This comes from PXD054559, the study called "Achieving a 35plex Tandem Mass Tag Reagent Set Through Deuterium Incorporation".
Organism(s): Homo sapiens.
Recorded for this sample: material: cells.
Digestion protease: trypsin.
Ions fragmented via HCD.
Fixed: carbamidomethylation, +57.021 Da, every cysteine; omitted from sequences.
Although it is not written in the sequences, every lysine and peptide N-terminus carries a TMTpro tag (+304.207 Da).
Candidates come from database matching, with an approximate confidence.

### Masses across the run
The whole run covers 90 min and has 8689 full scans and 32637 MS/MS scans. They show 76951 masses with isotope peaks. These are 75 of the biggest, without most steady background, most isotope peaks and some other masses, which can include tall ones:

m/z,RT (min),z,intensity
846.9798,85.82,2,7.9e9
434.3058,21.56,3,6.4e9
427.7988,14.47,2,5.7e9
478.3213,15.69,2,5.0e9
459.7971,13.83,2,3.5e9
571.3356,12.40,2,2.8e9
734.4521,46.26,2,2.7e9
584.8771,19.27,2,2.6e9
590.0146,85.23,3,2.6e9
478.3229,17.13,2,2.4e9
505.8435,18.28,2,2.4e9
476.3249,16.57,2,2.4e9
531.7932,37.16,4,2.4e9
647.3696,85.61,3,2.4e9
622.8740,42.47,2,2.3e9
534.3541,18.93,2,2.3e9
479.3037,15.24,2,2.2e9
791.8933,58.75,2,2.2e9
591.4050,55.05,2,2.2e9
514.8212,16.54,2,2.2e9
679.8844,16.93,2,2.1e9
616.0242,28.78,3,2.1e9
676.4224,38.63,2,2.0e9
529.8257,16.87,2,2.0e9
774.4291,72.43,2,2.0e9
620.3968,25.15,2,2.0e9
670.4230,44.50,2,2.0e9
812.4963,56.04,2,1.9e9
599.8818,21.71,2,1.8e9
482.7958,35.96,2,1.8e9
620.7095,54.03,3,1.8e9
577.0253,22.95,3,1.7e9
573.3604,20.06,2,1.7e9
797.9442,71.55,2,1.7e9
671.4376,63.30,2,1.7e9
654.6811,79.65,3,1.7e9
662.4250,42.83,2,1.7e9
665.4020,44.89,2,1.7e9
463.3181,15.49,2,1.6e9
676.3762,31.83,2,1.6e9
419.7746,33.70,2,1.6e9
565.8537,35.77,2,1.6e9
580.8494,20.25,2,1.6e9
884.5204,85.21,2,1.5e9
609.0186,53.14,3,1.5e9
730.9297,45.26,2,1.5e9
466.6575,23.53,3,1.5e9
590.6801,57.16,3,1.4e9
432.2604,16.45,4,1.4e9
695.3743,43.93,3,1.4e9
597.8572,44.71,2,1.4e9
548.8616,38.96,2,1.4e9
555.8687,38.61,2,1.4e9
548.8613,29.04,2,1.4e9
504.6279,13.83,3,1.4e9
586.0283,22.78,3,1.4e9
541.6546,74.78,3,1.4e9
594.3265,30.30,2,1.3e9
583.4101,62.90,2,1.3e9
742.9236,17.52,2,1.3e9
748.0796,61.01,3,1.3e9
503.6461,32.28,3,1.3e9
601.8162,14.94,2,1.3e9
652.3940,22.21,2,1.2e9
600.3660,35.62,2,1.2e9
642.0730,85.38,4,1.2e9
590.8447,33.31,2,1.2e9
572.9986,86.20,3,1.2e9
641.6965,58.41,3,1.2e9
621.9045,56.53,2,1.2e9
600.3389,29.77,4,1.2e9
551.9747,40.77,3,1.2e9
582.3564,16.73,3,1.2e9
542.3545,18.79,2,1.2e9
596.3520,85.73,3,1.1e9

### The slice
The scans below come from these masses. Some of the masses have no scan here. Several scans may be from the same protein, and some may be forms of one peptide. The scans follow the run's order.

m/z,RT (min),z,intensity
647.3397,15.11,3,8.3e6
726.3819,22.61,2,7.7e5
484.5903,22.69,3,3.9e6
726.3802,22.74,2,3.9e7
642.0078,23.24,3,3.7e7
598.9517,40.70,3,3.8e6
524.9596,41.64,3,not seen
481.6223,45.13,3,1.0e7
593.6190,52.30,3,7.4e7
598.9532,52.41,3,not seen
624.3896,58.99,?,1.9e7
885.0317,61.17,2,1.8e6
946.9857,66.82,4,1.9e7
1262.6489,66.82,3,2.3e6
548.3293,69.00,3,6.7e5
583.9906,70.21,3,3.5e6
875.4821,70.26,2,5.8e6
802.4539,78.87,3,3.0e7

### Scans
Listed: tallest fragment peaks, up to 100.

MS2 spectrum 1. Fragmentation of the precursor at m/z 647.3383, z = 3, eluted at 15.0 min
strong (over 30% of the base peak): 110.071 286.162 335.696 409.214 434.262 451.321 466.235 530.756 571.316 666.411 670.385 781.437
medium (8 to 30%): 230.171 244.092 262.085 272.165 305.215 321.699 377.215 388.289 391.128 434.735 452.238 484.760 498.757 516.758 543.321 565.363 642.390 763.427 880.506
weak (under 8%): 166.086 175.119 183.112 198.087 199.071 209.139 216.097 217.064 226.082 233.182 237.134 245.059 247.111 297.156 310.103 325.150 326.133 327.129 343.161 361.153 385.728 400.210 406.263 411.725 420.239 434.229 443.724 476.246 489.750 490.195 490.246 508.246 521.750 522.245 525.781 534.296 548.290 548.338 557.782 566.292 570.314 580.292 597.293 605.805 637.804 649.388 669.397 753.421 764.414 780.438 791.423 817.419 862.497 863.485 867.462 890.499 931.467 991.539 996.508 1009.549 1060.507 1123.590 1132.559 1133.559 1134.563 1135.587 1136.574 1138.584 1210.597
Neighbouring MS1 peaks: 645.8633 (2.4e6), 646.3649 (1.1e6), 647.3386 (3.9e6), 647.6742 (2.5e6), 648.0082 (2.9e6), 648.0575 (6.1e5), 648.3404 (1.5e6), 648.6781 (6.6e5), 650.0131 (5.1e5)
Proposed sequence: EHVM[+15.9949]NEVDTNK
Reliability: confident
Peak labels: 110.071 [imm(H)]; 198.087 [internal-TN-H2O]; 209.139 [internal-HV-CO]; 216.097 [internal-TN]; 226.082 [internal-NE-H2O]; 237.134 [internal-HV]; 244.092 [internal-NE]; 247.111 [internal-VM[+15.9949]]; 262.085 [internal-M[+15.9949]N]; 286.162 [b2^2+]; 305.215 [cleaved tag]; 325.150 [internal-NEV-H2O]; 335.696 [b3^2+]; 343.161 [internal-NEV]; 361.153 [internal-VM[+15.9949]N]; 391.128 [internal-M[+15.9949]NE]; 400.210 [b4-H2O^2+]; 406.263 [a1]; 409.214 [b4^2+]; 451.321 [y1]; 466.235 [b5^2+]; 490.195 [internal-VM[+15.9949]NE]; 521.750 [b6-H2O^2+]; 522.245 [b6-NH3^2+]; 530.756 [b6^2+]; 543.321 [a2]; 548.338 [y2-NH3]; 565.363 [y2]; 571.316 [b2]; 580.292 [b7^2+]; 637.804 [b8^2+]; 642.390 [a3]; 649.388 [y3-NH3]; 666.411 [y3]; 670.385 [b3]; 753.421 [b4-CH4SO]; 763.427 [y4-H2O]; 764.414 [y4-NH3]; 781.437 [y4]; 817.419 [b4]; 862.497 [y5-H2O]; 863.485 [y5-NH3]; 867.462 [b5-CH4SO]; 880.506 [y5]; 931.467 [b5]; 991.539 [y6-H2O]; 996.508 [b6-CH4SO]; 1009.549 [y6]; 1060.507 [b6]; 1123.590 [y7]; 1210.597 [b8-CH4SO]

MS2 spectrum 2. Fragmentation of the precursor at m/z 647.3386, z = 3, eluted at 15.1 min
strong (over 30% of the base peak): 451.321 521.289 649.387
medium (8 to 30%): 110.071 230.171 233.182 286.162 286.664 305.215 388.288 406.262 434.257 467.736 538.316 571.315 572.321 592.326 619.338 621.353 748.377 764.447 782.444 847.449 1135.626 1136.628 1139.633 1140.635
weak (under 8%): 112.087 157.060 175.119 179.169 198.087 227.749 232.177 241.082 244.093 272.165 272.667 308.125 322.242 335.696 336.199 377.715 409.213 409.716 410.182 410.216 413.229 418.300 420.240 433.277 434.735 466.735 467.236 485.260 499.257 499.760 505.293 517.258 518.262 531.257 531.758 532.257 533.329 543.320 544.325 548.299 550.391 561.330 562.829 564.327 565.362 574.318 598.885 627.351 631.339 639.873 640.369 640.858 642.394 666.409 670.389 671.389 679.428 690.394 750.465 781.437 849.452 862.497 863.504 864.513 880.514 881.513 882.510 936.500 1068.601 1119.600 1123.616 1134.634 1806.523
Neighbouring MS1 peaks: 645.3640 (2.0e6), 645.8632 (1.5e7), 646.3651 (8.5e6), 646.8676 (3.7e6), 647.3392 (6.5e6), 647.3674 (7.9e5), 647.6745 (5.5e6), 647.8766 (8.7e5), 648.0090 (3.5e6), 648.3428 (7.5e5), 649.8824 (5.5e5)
The same precursor as scan 1 and at about the same time. Shared peaks include scan 1's b3, b3^2+, b4^2+, y1, y2, y3, y4 and y5.
Proposed sequence: EHVM[+15.9949]NEVDTNK
Reliability: confident
Peak labels: 110.071 [imm(H)]; 286.162 [b2^2+]; 305.215 [cleaved tag]; 335.696 [b3^2+]; 406.262 [a1]; 409.213 [b4^2+]; 434.257 [b1]; 451.321 [y1]; 543.320 [a2]; 565.362 [y2]; 571.315 [b2]; 642.394 [a3]; 649.387 [y3-NH3]; 666.409 [y3]; 670.389 [b3]; 781.437 [y4]; 862.497 [y5-H2O]; 880.514 [y5]

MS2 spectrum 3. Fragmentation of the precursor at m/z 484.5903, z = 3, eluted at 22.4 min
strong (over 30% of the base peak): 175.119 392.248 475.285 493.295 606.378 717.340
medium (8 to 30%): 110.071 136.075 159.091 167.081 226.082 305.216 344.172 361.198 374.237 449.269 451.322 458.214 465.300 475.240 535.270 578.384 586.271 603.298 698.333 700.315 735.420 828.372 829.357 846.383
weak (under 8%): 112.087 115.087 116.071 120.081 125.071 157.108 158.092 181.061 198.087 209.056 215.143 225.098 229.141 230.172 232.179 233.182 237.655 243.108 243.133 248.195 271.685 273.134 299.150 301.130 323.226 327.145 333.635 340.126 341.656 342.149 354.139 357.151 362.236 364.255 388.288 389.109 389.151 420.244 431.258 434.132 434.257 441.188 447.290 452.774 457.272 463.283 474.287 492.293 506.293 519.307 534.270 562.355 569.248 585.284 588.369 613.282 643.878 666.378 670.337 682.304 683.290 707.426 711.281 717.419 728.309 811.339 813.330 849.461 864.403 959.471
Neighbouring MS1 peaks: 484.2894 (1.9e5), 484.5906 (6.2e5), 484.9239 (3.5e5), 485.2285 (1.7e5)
Proposed sequence: STLENQNWR
Reliability: confident
Peak labels: 112.087 [imm(R-NH3)]; 157.108 [y1-H2O]; 158.092 [y1-NH3]; 159.091 [imm(W)]; 175.119 [y1]; 243.108 [internal-NQ]; 243.133 [internal-LE]; 273.134 [internal-NW-CO]; 301.130 [internal-NW]; 305.216 [cleaved tag]; 344.172 [y2-NH3]; 357.151 [internal-NQN]; 361.198 [y2]; 364.255 [a1]; 392.248 [b1]; 458.214 [y3-NH3]; 465.300 [a2]; 475.240 [y3]; 475.285 [b2-H2O]; 493.295 [b2]; 578.384 [a3]; 585.284 [y4-H2O]; 586.271 [y4-NH3]; 588.369 [b3-H2O]; 603.298 [y4]; 606.378 [b3]; 700.315 [y5-NH3]; 707.426 [a4]; 717.340 [y5]; 735.420 [b4]; 828.372 [y6-H2O]; 829.357 [y6-NH3]; 846.383 [y6]; 849.461 [b5]; 959.471 [y7]

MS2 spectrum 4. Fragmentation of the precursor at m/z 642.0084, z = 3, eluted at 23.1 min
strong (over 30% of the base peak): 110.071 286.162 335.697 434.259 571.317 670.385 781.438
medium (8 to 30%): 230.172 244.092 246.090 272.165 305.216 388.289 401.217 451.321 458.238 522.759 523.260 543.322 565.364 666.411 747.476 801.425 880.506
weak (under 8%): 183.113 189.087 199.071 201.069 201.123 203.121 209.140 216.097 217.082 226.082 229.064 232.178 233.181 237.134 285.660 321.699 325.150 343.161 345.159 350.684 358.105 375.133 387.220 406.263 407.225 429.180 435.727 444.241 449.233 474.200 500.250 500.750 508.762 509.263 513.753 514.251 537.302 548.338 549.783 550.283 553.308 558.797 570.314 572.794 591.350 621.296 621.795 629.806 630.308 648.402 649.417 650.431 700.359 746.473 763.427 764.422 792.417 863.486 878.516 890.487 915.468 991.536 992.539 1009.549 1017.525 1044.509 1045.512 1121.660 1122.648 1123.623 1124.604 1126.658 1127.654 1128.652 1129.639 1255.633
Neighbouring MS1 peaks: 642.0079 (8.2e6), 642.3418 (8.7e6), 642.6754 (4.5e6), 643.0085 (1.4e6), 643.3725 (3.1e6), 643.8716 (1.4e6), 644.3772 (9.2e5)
Against scan 1, the neutral mass is about 15.99 Da lighter. The peaks in common include scan 1's b3, b3^2+, y1, y2, y3, y4, y5 and y6. Moved by the same mass, divided by the ion's charge: that scan's b4 to 801.425, b4^2+ to 401.217, b5 to 915.468, b5^2+ to 458.238, b6 to 1044.509.
Proposed sequence: EHVMNEVDTNK
Reliability: confident
Peak labels: 110.071 [imm(H)]; 189.087 [internal-DT-CO]; 199.071 [internal-DT-H2O]; 209.140 [internal-HV-CO]; 216.097 [internal-TN]; 217.082 [internal-DT]; 226.082 [internal-NE-H2O]; 237.134 [internal-HV]; 244.092 [internal-NE]; 246.090 [internal-MN]; 286.162 [b2^2+]; 305.216 [cleaved tag]; 325.150 [internal-NEV-H2O]; 335.697 [b3^2+]; 343.161 [internal-NEV]; 345.159 [internal-VMN]; 375.133 [internal-MNE]; 401.217 [b4^2+]; 406.263 [a1]; 434.259 [b1]; 449.233 [b5-H2O^2+]; 451.321 [y1]; 458.238 [b5^2+]; 474.200 [internal-VMNE]; 513.753 [b6-H2O^2+]; 514.251 [b6-NH3^2+]; 522.759 [b6^2+]; 543.322 [a2]; 548.338 [y2-NH3]; 553.308 [b2-H2O]; 565.364 [y2]; 571.317 [b2]; 621.296 [b8-NH3^2+]; 621.795 [b8-NH3^2+ isotope]; 629.806 [b8^2+]; 648.402 [y3-H2O]; 666.411 [y3]; 670.385 [b3]; 763.427 [y4-H2O]; 781.438 [y4]; 801.425 [b4]; 863.486 [y5-NH3]; 880.506 [y5]; 915.468 [b5]; 991.536 [y6-H2O]; 992.539 [y6-H2O isotope]; 1009.549 [y6]; 1044.509 [b6]; 1045.512 [b6 isotope]

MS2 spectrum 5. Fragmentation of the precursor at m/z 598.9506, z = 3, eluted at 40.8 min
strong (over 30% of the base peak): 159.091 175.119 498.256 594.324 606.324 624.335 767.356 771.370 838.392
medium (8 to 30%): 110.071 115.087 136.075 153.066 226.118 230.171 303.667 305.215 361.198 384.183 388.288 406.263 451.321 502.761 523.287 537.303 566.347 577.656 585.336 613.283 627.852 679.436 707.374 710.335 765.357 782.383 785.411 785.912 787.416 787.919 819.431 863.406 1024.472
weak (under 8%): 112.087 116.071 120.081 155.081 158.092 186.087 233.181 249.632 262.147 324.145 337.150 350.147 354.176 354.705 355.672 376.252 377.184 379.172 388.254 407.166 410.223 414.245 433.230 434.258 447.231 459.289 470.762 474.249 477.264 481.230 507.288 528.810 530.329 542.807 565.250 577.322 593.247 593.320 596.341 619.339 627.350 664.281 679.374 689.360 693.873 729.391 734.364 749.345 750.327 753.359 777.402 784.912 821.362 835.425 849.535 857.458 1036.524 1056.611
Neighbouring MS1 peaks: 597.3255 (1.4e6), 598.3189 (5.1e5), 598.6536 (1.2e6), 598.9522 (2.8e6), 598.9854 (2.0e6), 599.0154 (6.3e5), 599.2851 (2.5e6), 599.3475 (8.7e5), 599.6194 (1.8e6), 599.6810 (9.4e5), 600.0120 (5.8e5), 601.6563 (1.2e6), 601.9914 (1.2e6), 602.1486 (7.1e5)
Proposed sequence: TMSM[+15.9949]WAGPDHWR
Reliability: confident
Peak labels: 110.071 [imm(H)]; 112.087 [imm(R-NH3)]; 155.081 [internal-GP]; 158.092 [y1-NH3]; 159.091 [imm(W)]; 175.119 [y1]; 226.118 [internal-AGP]; 249.632 [y3^2+]; 305.215 [cleaved tag]; 324.145 [internal-HW]; 350.147 [internal-PDH]; 355.672 [y5^2+]; 361.198 [y2]; 384.183 [y6^2+]; 406.263 [b1]; 407.166 [internal-GPDH]; 481.230 [y3-NH3]; 498.256 [y3]; 537.303 [b2]; 596.341 [a3]; 606.324 [b3-H2O]; 613.283 [y4]; 624.335 [b3]; 707.374 [b4-CH4SO]; 710.335 [y5]; 749.345 [y6-H2O]; 750.327 [y6-NH3]; 753.359 [b4-H2O]; 767.356 [y6]; 771.370 [b4]; 821.362 [y7-NH3]; 838.392 [y7]; 1024.472 [y8]

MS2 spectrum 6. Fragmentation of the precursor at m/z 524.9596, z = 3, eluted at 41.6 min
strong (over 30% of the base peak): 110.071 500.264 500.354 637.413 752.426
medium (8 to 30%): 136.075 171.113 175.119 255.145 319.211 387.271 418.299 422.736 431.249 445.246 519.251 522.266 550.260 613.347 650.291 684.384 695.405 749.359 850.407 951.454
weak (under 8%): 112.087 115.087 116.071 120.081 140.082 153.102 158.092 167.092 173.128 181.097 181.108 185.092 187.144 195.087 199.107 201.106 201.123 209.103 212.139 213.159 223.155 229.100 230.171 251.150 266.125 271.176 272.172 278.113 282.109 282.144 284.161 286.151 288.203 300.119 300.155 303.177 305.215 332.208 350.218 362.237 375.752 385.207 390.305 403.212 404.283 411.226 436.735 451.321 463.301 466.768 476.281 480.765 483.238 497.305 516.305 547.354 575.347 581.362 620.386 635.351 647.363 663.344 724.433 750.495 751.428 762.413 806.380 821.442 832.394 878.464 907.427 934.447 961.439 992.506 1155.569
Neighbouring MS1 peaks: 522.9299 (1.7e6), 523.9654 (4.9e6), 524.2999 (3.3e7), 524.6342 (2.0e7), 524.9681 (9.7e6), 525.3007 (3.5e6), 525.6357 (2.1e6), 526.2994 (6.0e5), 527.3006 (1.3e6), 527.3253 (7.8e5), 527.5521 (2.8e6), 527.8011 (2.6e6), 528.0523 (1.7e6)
Proposed sequence: LYNGHALPMPR
Reliability: confident
Peak labels: 110.071 [imm(H)]; 112.087 [imm(R-NH3)]; 136.075 [imm(Y)]; 158.092 [y1-NH3]; 167.092 [internal-GH-CO]; 175.119 [y1]; 181.108 [internal-HA-CO]; 195.087 [internal-GH]; 201.106 [internal-PM-CO]; 209.103 [internal-HA]; 229.100 [internal-PM]; 255.145 [y2-NH3]; 266.125 [internal-GHA]; 272.172 [y2]; 278.113 [internal-YN]; 305.215 [cleaved tag]; 390.305 [a1]; 403.212 [y3]; 411.226 [y7^2+]; 418.299 [b1]; 436.735 [b5-NH3^2+]; 445.246 [b5^2+]; 480.765 [b6^2+]; 483.238 [y4-NH3]; 500.264 [y4]; 581.362 [b2]; 613.347 [y5]; 684.384 [y6]; 695.405 [b3]; 724.433 [a4]; 752.426 [b4]; 821.442 [y7]; 878.464 [y8]; 992.506 [y9]; 1155.569 [y10]

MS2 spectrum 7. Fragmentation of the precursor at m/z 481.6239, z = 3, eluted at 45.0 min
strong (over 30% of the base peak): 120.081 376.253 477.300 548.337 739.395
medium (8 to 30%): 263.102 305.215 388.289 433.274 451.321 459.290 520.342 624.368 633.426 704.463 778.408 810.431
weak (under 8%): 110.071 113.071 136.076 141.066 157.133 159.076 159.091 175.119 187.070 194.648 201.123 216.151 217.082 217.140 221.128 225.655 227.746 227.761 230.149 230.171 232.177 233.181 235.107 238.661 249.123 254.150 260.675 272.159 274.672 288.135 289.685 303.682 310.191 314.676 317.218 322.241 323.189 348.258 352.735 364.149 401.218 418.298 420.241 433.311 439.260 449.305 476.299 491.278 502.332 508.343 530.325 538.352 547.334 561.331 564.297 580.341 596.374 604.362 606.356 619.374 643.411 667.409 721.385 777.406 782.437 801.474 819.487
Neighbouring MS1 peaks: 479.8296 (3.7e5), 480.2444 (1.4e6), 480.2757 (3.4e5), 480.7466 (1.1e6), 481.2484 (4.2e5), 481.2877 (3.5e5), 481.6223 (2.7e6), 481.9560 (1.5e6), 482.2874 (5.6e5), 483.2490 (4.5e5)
Proposed sequence: ATFDAIS[-18.0106]K
Reliability: probable
Peak labels: 120.081 [imm(F)]; 159.076 [internal-DA-CO]; 187.070 [internal-DA]; 221.128 [internal-TF-CO]; 235.107 [internal-FD-CO]; 249.123 [internal-TF]; 254.150 [internal-AIS[-18.0106]]; 260.675 [y2^2+]; 263.102 [internal-FD]; 305.215 [cleaved tag]; 317.218 [y3^2+]; 348.258 [a1]; 352.735 [y4^2+]; 364.149 [internal-TFD]; 376.253 [b1]; 433.311 [y1-H2O]; 449.305 [a2]; 451.321 [y1]; 459.290 [b2-H2O]; 477.300 [b2]; 502.332 [y2-H2O]; 520.342 [y2]; 596.374 [a3]; 606.356 [b3-H2O]; 624.368 [b3]; 633.426 [y3]; 704.463 [y4]; 721.385 [b4-H2O]; 739.395 [b4]; 782.437 [a5]; 801.474 [y5-H2O]; 810.431 [b5]; 819.487 [y5]

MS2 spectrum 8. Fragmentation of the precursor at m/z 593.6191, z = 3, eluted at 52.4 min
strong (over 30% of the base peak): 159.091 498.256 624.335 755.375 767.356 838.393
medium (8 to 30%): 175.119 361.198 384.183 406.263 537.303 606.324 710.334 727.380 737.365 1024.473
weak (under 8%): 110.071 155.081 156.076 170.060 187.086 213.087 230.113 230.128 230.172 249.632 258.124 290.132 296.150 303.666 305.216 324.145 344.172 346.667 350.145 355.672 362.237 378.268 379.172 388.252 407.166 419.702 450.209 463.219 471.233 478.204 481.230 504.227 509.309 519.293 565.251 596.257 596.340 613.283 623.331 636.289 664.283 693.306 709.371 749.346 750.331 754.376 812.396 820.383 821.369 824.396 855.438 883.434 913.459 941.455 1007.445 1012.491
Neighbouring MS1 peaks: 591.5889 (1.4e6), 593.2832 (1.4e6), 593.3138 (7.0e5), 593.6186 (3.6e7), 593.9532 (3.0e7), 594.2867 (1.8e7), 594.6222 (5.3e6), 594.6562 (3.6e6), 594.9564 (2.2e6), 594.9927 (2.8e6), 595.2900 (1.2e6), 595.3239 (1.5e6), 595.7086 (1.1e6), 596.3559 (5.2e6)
Relative to scan 5, the neutral mass is about 15.99 Da lighter. The peaks in common include scan 5's y3^2+, y4, y5, y5^2+, y6, y6^2+, y7 and y8. Shifted by that mass: that scan's b4 to 755.375.
Proposed sequence: TMSMWAGPDHWR
Reliability: confident
Peak labels: 110.071 [imm(H)]; 155.081 [internal-GP]; 159.091 [imm(W)]; 175.119 [y1]; 213.087 [internal-PD]; 230.128 [internal-WA-CO]; 249.632 [y3^2+]; 258.124 [internal-WA]; 296.150 [internal-HW-CO]; 305.216 [cleaved tag]; 324.145 [internal-HW]; 344.172 [y2-NH3]; 346.667 [y5-H2O^2+]; 350.145 [internal-PDH]; 355.672 [y5^2+]; 361.198 [y2]; 378.268 [a1]; 384.183 [y6^2+]; 406.263 [b1]; 407.166 [internal-GPDH]; 419.702 [y7^2+]; 481.230 [y3-NH3]; 498.256 [y3]; 504.227 [y8-NH3^2+]; 509.309 [a2]; 519.293 [b2-H2O]; 537.303 [b2]; 596.257 [y4-NH3]; 596.340 [a3]; 606.324 [b3-H2O]; 613.283 [y4]; 624.335 [b3]; 693.306 [y5-NH3]; 710.334 [y5]; 727.380 [a4]; 737.365 [b4-H2O]; 749.346 [y6-H2O]; 750.331 [y6-NH3]; 755.375 [b4]; 767.356 [y6]; 820.383 [y7-H2O]; 821.369 [y7-NH3]; 838.393 [y7]; 913.459 [a5]; 941.455 [b5]; 1007.445 [y8-NH3]; 1012.491 [b6]; 1024.473 [y8]

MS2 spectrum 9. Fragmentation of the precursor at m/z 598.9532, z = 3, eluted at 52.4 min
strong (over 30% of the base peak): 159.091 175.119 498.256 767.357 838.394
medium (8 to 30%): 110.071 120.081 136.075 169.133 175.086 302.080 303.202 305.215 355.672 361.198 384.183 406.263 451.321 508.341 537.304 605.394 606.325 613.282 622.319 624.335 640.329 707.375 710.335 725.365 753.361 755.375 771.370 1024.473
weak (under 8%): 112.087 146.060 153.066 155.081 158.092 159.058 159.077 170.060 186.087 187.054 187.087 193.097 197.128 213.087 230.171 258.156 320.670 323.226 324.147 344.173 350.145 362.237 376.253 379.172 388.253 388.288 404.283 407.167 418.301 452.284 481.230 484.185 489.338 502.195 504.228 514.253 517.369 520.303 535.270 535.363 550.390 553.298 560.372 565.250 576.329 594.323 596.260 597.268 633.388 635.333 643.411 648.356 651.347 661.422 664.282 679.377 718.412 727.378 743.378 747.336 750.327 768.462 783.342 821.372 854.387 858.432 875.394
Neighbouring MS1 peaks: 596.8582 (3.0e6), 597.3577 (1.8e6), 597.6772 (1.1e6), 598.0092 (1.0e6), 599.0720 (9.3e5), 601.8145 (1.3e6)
Same precursor as scan 5, but 12 min later. Shared peaks include that scan's y3, y4, y5, y5^2+, y6, y6^2+, y7 and y8.
Proposed sequence: TMSM[+15.9949]WAGPDHWR
Reliability: possible
Alternatives: TM[+15.9949]SMWAGPDHWR (possible)
Peak labels, taking the likeliest candidate: 110.071 [imm(H)]; 112.087 [imm(R-NH3)]; 155.081 [internal-GP]; 158.092 [y1-NH3]; 159.091 [imm(W)]; 175.119 [y1]; 213.087 [internal-PD]; 305.215 [cleaved tag]; 324.147 [internal-HW]; 344.173 [y2-NH3]; 350.145 [internal-PDH]; 355.672 [y5^2+]; 361.198 [y2]; 384.183 [y6^2+]; 406.263 [b1]; 407.167 [internal-GPDH]; 481.230 [y3-NH3]; 498.256 [y3]; 504.228 [y8-NH3^2+]; 537.304 [b2]; 596.260 [y4-NH3]; 606.325 [b3-H2O]; 613.282 [y4]; 624.335 [b3]; 707.375 [b4-CH4SO]; 710.335 [y5]; 743.378 [a4]; 750.327 [y6-NH3]; 753.361 [b4-H2O]; 767.357 [y6]; 771.370 [b4]; 821.372 [y7-NH3]; 838.394 [y7]; 1024.473 [y8]

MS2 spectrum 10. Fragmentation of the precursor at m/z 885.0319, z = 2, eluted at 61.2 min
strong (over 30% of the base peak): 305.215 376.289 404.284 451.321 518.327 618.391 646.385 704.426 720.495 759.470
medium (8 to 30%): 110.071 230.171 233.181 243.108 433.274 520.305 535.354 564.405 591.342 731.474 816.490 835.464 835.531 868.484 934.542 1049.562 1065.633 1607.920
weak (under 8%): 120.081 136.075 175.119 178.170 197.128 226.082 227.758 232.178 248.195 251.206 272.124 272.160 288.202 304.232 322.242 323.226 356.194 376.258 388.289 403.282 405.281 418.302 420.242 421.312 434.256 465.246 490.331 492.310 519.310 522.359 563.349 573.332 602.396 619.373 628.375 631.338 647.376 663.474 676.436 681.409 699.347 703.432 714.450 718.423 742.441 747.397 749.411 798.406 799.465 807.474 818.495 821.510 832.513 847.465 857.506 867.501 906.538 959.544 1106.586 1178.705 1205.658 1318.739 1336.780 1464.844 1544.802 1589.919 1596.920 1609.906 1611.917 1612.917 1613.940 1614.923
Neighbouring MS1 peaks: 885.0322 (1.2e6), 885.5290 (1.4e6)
Proposed sequence: QSALMVN[+0.9840]GVLK
Reliability: confident
Peak labels: 272.124 [internal-VN[+0.9840]G]; 272.160 [internal-SAL]; 305.215 [cleaved tag]; 405.281 [a1]; 433.274 [b1]; 451.321 [y1]; 492.310 [a2]; 520.305 [b2]; 563.349 [a3]; 564.405 [y2]; 573.332 [b3-H2O]; 591.342 [b3]; 663.474 [y3]; 676.436 [a4]; 704.426 [b4]; 720.495 [y4]; 807.474 [a5]; 818.495 [y5-NH3]; 835.464 [b5]; 835.531 [y5]; 906.538 [a6]; 934.542 [b6]; 1049.562 [b7]; 1065.633 [y7]; 1106.586 [b8]; 1178.705 [y8]; 1205.658 [b9]; 1318.739 [b10]; 1336.780 [y10]

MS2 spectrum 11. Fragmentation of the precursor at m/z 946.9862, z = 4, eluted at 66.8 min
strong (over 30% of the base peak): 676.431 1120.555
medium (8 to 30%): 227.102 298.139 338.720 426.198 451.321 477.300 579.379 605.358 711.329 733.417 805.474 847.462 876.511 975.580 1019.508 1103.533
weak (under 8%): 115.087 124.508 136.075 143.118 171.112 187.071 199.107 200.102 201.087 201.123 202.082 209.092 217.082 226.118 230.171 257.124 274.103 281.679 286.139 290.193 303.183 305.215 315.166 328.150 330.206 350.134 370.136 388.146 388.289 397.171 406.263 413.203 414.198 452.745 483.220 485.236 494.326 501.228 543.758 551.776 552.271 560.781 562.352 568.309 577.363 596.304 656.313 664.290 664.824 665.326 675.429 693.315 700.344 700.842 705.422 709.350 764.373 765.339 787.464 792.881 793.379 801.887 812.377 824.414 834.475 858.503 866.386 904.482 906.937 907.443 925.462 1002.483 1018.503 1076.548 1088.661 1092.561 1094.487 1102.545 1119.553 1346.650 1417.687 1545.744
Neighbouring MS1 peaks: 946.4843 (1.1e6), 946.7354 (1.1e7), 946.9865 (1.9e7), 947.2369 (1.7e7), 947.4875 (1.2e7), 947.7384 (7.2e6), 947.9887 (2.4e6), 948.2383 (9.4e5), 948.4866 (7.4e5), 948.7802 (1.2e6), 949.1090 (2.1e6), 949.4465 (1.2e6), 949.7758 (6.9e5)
Proposed sequence: TAQQNGDTPEAQGLDITTYGESNLVAEPQK with an M+1 precursor
Reliability: probable
Peak labels: 136.075 [imm(Y)]; 143.118 [internal-GL-CO]; 171.112 [internal-GL]; 187.071 [internal-GE]; 199.107 [internal-TP]; 200.102 [internal-AQ]; 201.087 [internal-EA]; 202.082 [internal-SN]; 209.092 [internal-PE-H2O]; 217.082 [internal-DT]; 226.118 [internal-PQ]; 227.102 [internal-PE]; 257.124 [internal-QQ]; 274.103 [internal-GDT]; 281.679 [y2-NH3^2+]; 286.139 [internal-GLD]; 290.193 [y2^2+]; 298.139 [internal-PEA]; 305.215 [cleaved tag]; 315.166 [internal-SNL]; 328.150 [internal-TPE]; 330.206 [y3-NH3^2+]; 338.720 [y3^2+]; 350.134 [internal-YGE]; 388.146 [internal-NGDT]; 406.263 [b1]; 414.198 [internal-QGLD]; 426.198 [internal-PEAQ]; 451.321 [y1]; 477.300 [b2]; 483.220 [internal-PEAQG]; 562.352 [y2-NH3]; 577.363 [a3]; 579.379 [y2]; 596.304 [internal-PEAQGL]; 605.358 [b3]; 676.431 [y3]; 705.422 [a4]; 733.417 [b4]; 787.464 [y4-H2O]; 805.474 [y4]; 847.462 [b5]; 858.503 [y5-H2O]; 876.511 [y5]; 904.482 [b6]; 975.580 [y6]; 1002.483 [b7-NH3]; 1019.508 [b7]; 1088.661 [y7]; 1092.561 [a8]; 1102.545 [b8-H2O]; 1103.533 [b8-NH3]; 1120.555 [b8]; 1346.650 [b10]; 1417.687 [b11]; 1545.744 [b12]

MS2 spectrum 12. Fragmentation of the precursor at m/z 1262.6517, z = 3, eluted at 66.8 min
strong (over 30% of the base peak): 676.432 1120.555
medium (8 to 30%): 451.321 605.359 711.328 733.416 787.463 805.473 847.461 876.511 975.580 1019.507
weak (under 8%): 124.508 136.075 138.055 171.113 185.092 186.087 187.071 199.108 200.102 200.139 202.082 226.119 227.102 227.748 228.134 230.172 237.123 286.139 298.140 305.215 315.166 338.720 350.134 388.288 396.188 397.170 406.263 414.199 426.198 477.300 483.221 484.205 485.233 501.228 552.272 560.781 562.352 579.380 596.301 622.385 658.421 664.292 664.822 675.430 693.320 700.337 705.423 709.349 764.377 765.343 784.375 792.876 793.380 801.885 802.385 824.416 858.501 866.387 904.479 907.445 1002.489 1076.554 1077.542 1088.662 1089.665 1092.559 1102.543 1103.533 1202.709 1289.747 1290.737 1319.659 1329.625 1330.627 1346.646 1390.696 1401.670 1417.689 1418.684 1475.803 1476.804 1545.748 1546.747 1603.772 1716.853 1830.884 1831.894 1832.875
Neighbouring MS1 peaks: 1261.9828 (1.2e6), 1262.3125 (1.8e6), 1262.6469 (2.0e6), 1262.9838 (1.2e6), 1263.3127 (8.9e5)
Proposed sequence: TAQQNGDTPEAQGLDITTYGESNLVAEPQK with an M+2 precursor
Reliability: confident
Peak labels: 136.075 [imm(Y)]; 171.113 [internal-GL]; 186.087 [internal-QG]; 187.071 [internal-GE]; 199.108 [internal-TP]; 200.102 [internal-AQ]; 200.139 [internal-NL-CO]; 202.082 [internal-SN]; 226.119 [internal-PQ]; 227.102 [internal-PE]; 228.134 [internal-NL]; 286.139 [internal-GLD]; 298.140 [internal-PEA]; 305.215 [cleaved tag]; 315.166 [internal-SNL]; 338.720 [y3^2+]; 350.134 [internal-YGE]; 406.263 [b1]; 414.199 [internal-QGLD]; 426.198 [internal-PEAQ]; 451.321 [y1]; 477.300 [b2]; 483.221 [internal-PEAQG]; 562.352 [y2-NH3]; 579.380 [y2]; 596.301 [internal-PEAQGL]; 605.359 [b3]; 658.421 [y3-H2O]; 676.432 [y3]; 705.423 [a4]; 733.416 [b4]; 787.463 [y4-H2O]; 805.473 [y4]; 847.461 [b5]; 858.501 [y5-H2O]; 876.511 [y5]; 904.479 [b6]; 975.580 [y6]; 1002.489 [b7-NH3]; 1019.507 [b7]; 1088.662 [y7]; 1089.665 [y7 isotope]; 1092.559 [a8]; 1102.543 [b8-H2O]; 1103.533 [b8-NH3]; 1120.555 [b8]; 1202.709 [y8]; 1289.747 [y9]; 1329.625 [b10-NH3]; 1330.627 [b10-NH3 isotope]; 1346.646 [b10]; 1417.689 [b11]; 1418.684 [b11 isotope]; 1475.803 [y11]; 1476.804 [y11 isotope]; 1545.748 [b12]; 1546.747 [b12 isotope]; 1830.884 [b15]; 1831.894 [b15 isotope]

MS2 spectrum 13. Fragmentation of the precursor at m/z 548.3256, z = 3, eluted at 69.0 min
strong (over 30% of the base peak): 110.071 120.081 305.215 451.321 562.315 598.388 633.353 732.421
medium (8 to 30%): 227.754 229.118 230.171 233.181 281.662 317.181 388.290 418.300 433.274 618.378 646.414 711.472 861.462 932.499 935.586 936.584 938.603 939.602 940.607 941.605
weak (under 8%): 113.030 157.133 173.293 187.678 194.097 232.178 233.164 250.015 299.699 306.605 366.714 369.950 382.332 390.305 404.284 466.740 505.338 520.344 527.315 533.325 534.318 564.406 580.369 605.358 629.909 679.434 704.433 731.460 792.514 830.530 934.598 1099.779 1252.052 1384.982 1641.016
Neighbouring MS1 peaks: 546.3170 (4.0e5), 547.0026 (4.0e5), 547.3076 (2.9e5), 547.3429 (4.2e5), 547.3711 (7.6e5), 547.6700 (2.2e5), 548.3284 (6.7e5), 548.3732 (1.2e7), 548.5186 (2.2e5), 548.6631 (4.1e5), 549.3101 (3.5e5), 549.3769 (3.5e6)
Proposed sequence: QEAVEALFK
Reliability: confident
Peak labels: 120.081 [imm(F)]; 229.118 [internal-VE]; 299.699 [y2^2+]; 305.215 [cleaved tag]; 433.274 [b1]; 451.321 [y1]; 534.318 [a2]; 562.315 [b2]; 598.388 [y2]; 605.358 [a3]; 633.353 [b3]; 711.472 [y3]; 732.421 [b4]; 861.462 [b5]; 932.499 [b6]

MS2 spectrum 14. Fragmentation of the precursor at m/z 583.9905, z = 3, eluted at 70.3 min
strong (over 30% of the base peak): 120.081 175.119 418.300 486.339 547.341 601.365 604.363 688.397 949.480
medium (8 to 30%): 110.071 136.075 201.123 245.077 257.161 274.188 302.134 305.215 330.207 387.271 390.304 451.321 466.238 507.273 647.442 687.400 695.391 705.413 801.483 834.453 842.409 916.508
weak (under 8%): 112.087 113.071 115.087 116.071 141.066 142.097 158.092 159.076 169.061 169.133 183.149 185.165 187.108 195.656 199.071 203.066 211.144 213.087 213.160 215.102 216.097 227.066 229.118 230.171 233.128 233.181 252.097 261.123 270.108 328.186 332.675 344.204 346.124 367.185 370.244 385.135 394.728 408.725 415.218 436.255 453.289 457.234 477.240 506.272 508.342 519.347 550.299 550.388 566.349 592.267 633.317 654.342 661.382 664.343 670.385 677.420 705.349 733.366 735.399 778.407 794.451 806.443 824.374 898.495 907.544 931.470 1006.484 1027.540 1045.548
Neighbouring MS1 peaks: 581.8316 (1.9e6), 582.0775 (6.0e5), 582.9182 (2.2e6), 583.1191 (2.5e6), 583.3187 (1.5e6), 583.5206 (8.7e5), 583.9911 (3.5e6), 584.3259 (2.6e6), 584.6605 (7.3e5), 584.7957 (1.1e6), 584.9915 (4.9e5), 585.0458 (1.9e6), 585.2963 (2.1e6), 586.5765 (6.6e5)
Proposed sequence: LEGTEDLSDVLVR
Reliability: confident
Peak labels: 112.087 [imm(R-NH3)]; 141.066 [internal-GT-H2O]; 158.092 [y1-NH3]; 159.076 [internal-GT]; 175.119 [y1]; 185.165 [internal-VL-CO]; 187.108 [internal-DV-CO]; 201.123 [internal-LS]; 203.066 [internal-SD]; 213.160 [internal-VL]; 215.102 [internal-DV]; 227.066 [internal-ED-H2O]; 229.118 [internal-DL]; 245.077 [internal-ED]; 257.161 [y2-NH3]; 274.188 [y2]; 302.134 [internal-SDV]; 305.215 [cleaved tag]; 328.186 [internal-DVL]; 346.124 [internal-TED]; 370.244 [y3-NH3]; 387.271 [y3]; 390.304 [a1]; 415.218 [internal-LSDV]; 418.300 [b1]; 486.339 [y4]; 519.347 [a2]; 547.341 [b2]; 601.365 [y5]; 604.363 [b3]; 670.385 [y6-H2O]; 677.420 [a4]; 687.400 [b4-H2O]; 688.397 [y6]; 705.413 [b4]; 801.483 [y7]; 834.453 [b5]; 898.495 [y8-H2O]; 916.508 [y8]; 931.470 [b6-H2O]; 949.480 [b6]; 1027.540 [y9-H2O]; 1045.548 [y9]

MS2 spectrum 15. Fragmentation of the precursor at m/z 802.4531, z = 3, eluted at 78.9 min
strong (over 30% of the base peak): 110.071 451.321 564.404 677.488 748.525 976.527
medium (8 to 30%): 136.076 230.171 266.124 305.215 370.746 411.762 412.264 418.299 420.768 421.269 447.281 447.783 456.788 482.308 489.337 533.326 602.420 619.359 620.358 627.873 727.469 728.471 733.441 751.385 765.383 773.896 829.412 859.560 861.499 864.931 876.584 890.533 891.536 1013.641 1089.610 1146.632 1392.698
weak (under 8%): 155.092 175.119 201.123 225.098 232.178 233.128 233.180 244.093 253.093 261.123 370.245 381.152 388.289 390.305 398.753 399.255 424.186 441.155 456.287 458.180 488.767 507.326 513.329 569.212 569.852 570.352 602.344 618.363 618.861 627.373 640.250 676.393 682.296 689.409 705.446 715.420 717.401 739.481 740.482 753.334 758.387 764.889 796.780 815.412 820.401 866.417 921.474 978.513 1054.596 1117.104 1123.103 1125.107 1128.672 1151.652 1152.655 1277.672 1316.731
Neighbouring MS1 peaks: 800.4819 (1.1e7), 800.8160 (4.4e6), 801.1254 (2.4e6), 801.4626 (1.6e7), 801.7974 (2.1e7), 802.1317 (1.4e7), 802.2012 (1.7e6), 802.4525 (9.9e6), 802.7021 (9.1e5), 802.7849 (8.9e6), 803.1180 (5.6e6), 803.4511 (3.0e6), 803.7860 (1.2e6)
Proposed sequence: LDSLQDIGMDHQALLK
Reliability: confident
Peak labels: 110.071 [imm(H)]; 201.123 [internal-SL]; 225.098 [internal-DH-CO]; 244.093 [internal-QD]; 253.093 [internal-DH]; 266.124 [internal-HQ]; 305.215 [cleaved tag]; 381.152 [internal-DHQ]; 390.305 [a1]; 418.299 [b1]; 441.155 [internal-GMDH]; 451.321 [y1]; 507.326 [y6^2+]; 533.326 [b2]; 564.404 [y2]; 602.344 [b3-H2O]; 620.358 [b3]; 677.488 [y3]; 705.446 [a4]; 733.441 [b4]; 748.525 [y4]; 765.383 [b11^2+]; 796.780 [prec-NH3^3+]; 820.401 [b12-H2O^2+]; 829.412 [b12^2+]; 859.560 [y5-NH3]; 861.499 [b5]; 864.931 [b13^2+]; 876.584 [y5]; 921.474 [b14^2+]; 976.527 [b6]; 1013.641 [y6]; 1089.610 [b7]; 1128.672 [y7]; 1146.632 [b8]; 1277.672 [b9]; 1316.731 [y9]; 1392.698 [b10]
Looks chimeric with: IALHTALNNPYYYLK, 3+, precursor 801.47. Ions: 489.337 [b2]; 602.420 [b3]; 727.469 [y3]; 739.481 [b4]; 890.533 [y4]

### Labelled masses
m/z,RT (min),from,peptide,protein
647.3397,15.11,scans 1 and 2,EHVM[+15.9949]NEVDTNK,NUCB2
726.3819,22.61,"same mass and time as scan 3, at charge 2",STLENQNWR,NCAPH
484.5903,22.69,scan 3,STLENQNWR,NCAPH
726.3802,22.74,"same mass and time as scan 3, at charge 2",STLENQNWR,NCAPH
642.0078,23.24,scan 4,EHVMNEVDTNK,NUCB2
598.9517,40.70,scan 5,TMSM[+15.9949]WAGPDHWR,NCAPH
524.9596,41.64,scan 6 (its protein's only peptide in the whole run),LYNGHALPMPR,PXDN (rests on one peptide)
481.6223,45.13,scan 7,ATFDAIS[-18.0106]K,RPS2
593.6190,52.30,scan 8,TMSMWAGPDHWR,NCAPH
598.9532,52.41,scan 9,TMSM[+15.9949]WAGPDHWR (site uncertain),NCAPH
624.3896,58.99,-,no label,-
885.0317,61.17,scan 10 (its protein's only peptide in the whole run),QSALMVN[+0.9840]GVLK,SMARCA4 (rests on one peptide)
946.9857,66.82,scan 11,TAQQNGDTPEAQGLDITTYGESNLVAEPQK with an M+1 precursor,NCAPH
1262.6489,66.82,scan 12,TAQQNGDTPEAQGLDITTYGESNLVAEPQK with an M+2 precursor,NCAPH
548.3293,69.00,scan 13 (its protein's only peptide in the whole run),QEAVEALFK,DOP1B (rests on one peptide)
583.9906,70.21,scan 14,LEGTEDLSDVLVR,NCAPH
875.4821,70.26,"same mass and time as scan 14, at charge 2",LEGTEDLSDVLVR,NCAPH
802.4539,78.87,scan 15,LDSLQDIGMDHQALLK,NUCB2

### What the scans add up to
- Scans 1, 2, 4 and 15: 2 peptides of Nucleobindin-2 (NUCB2, P80303). These scans cover residues 122-137 and 299-309 of its 420 residues.
- Scans 3, 5, 8, 9, 11, 12 and 14: 4 peptides of Condensin complex subunit 2 (NCAPH, Q15003). These scans cover residues 435-446, 496-504, 598-627 and 726-738 of its 741 residues.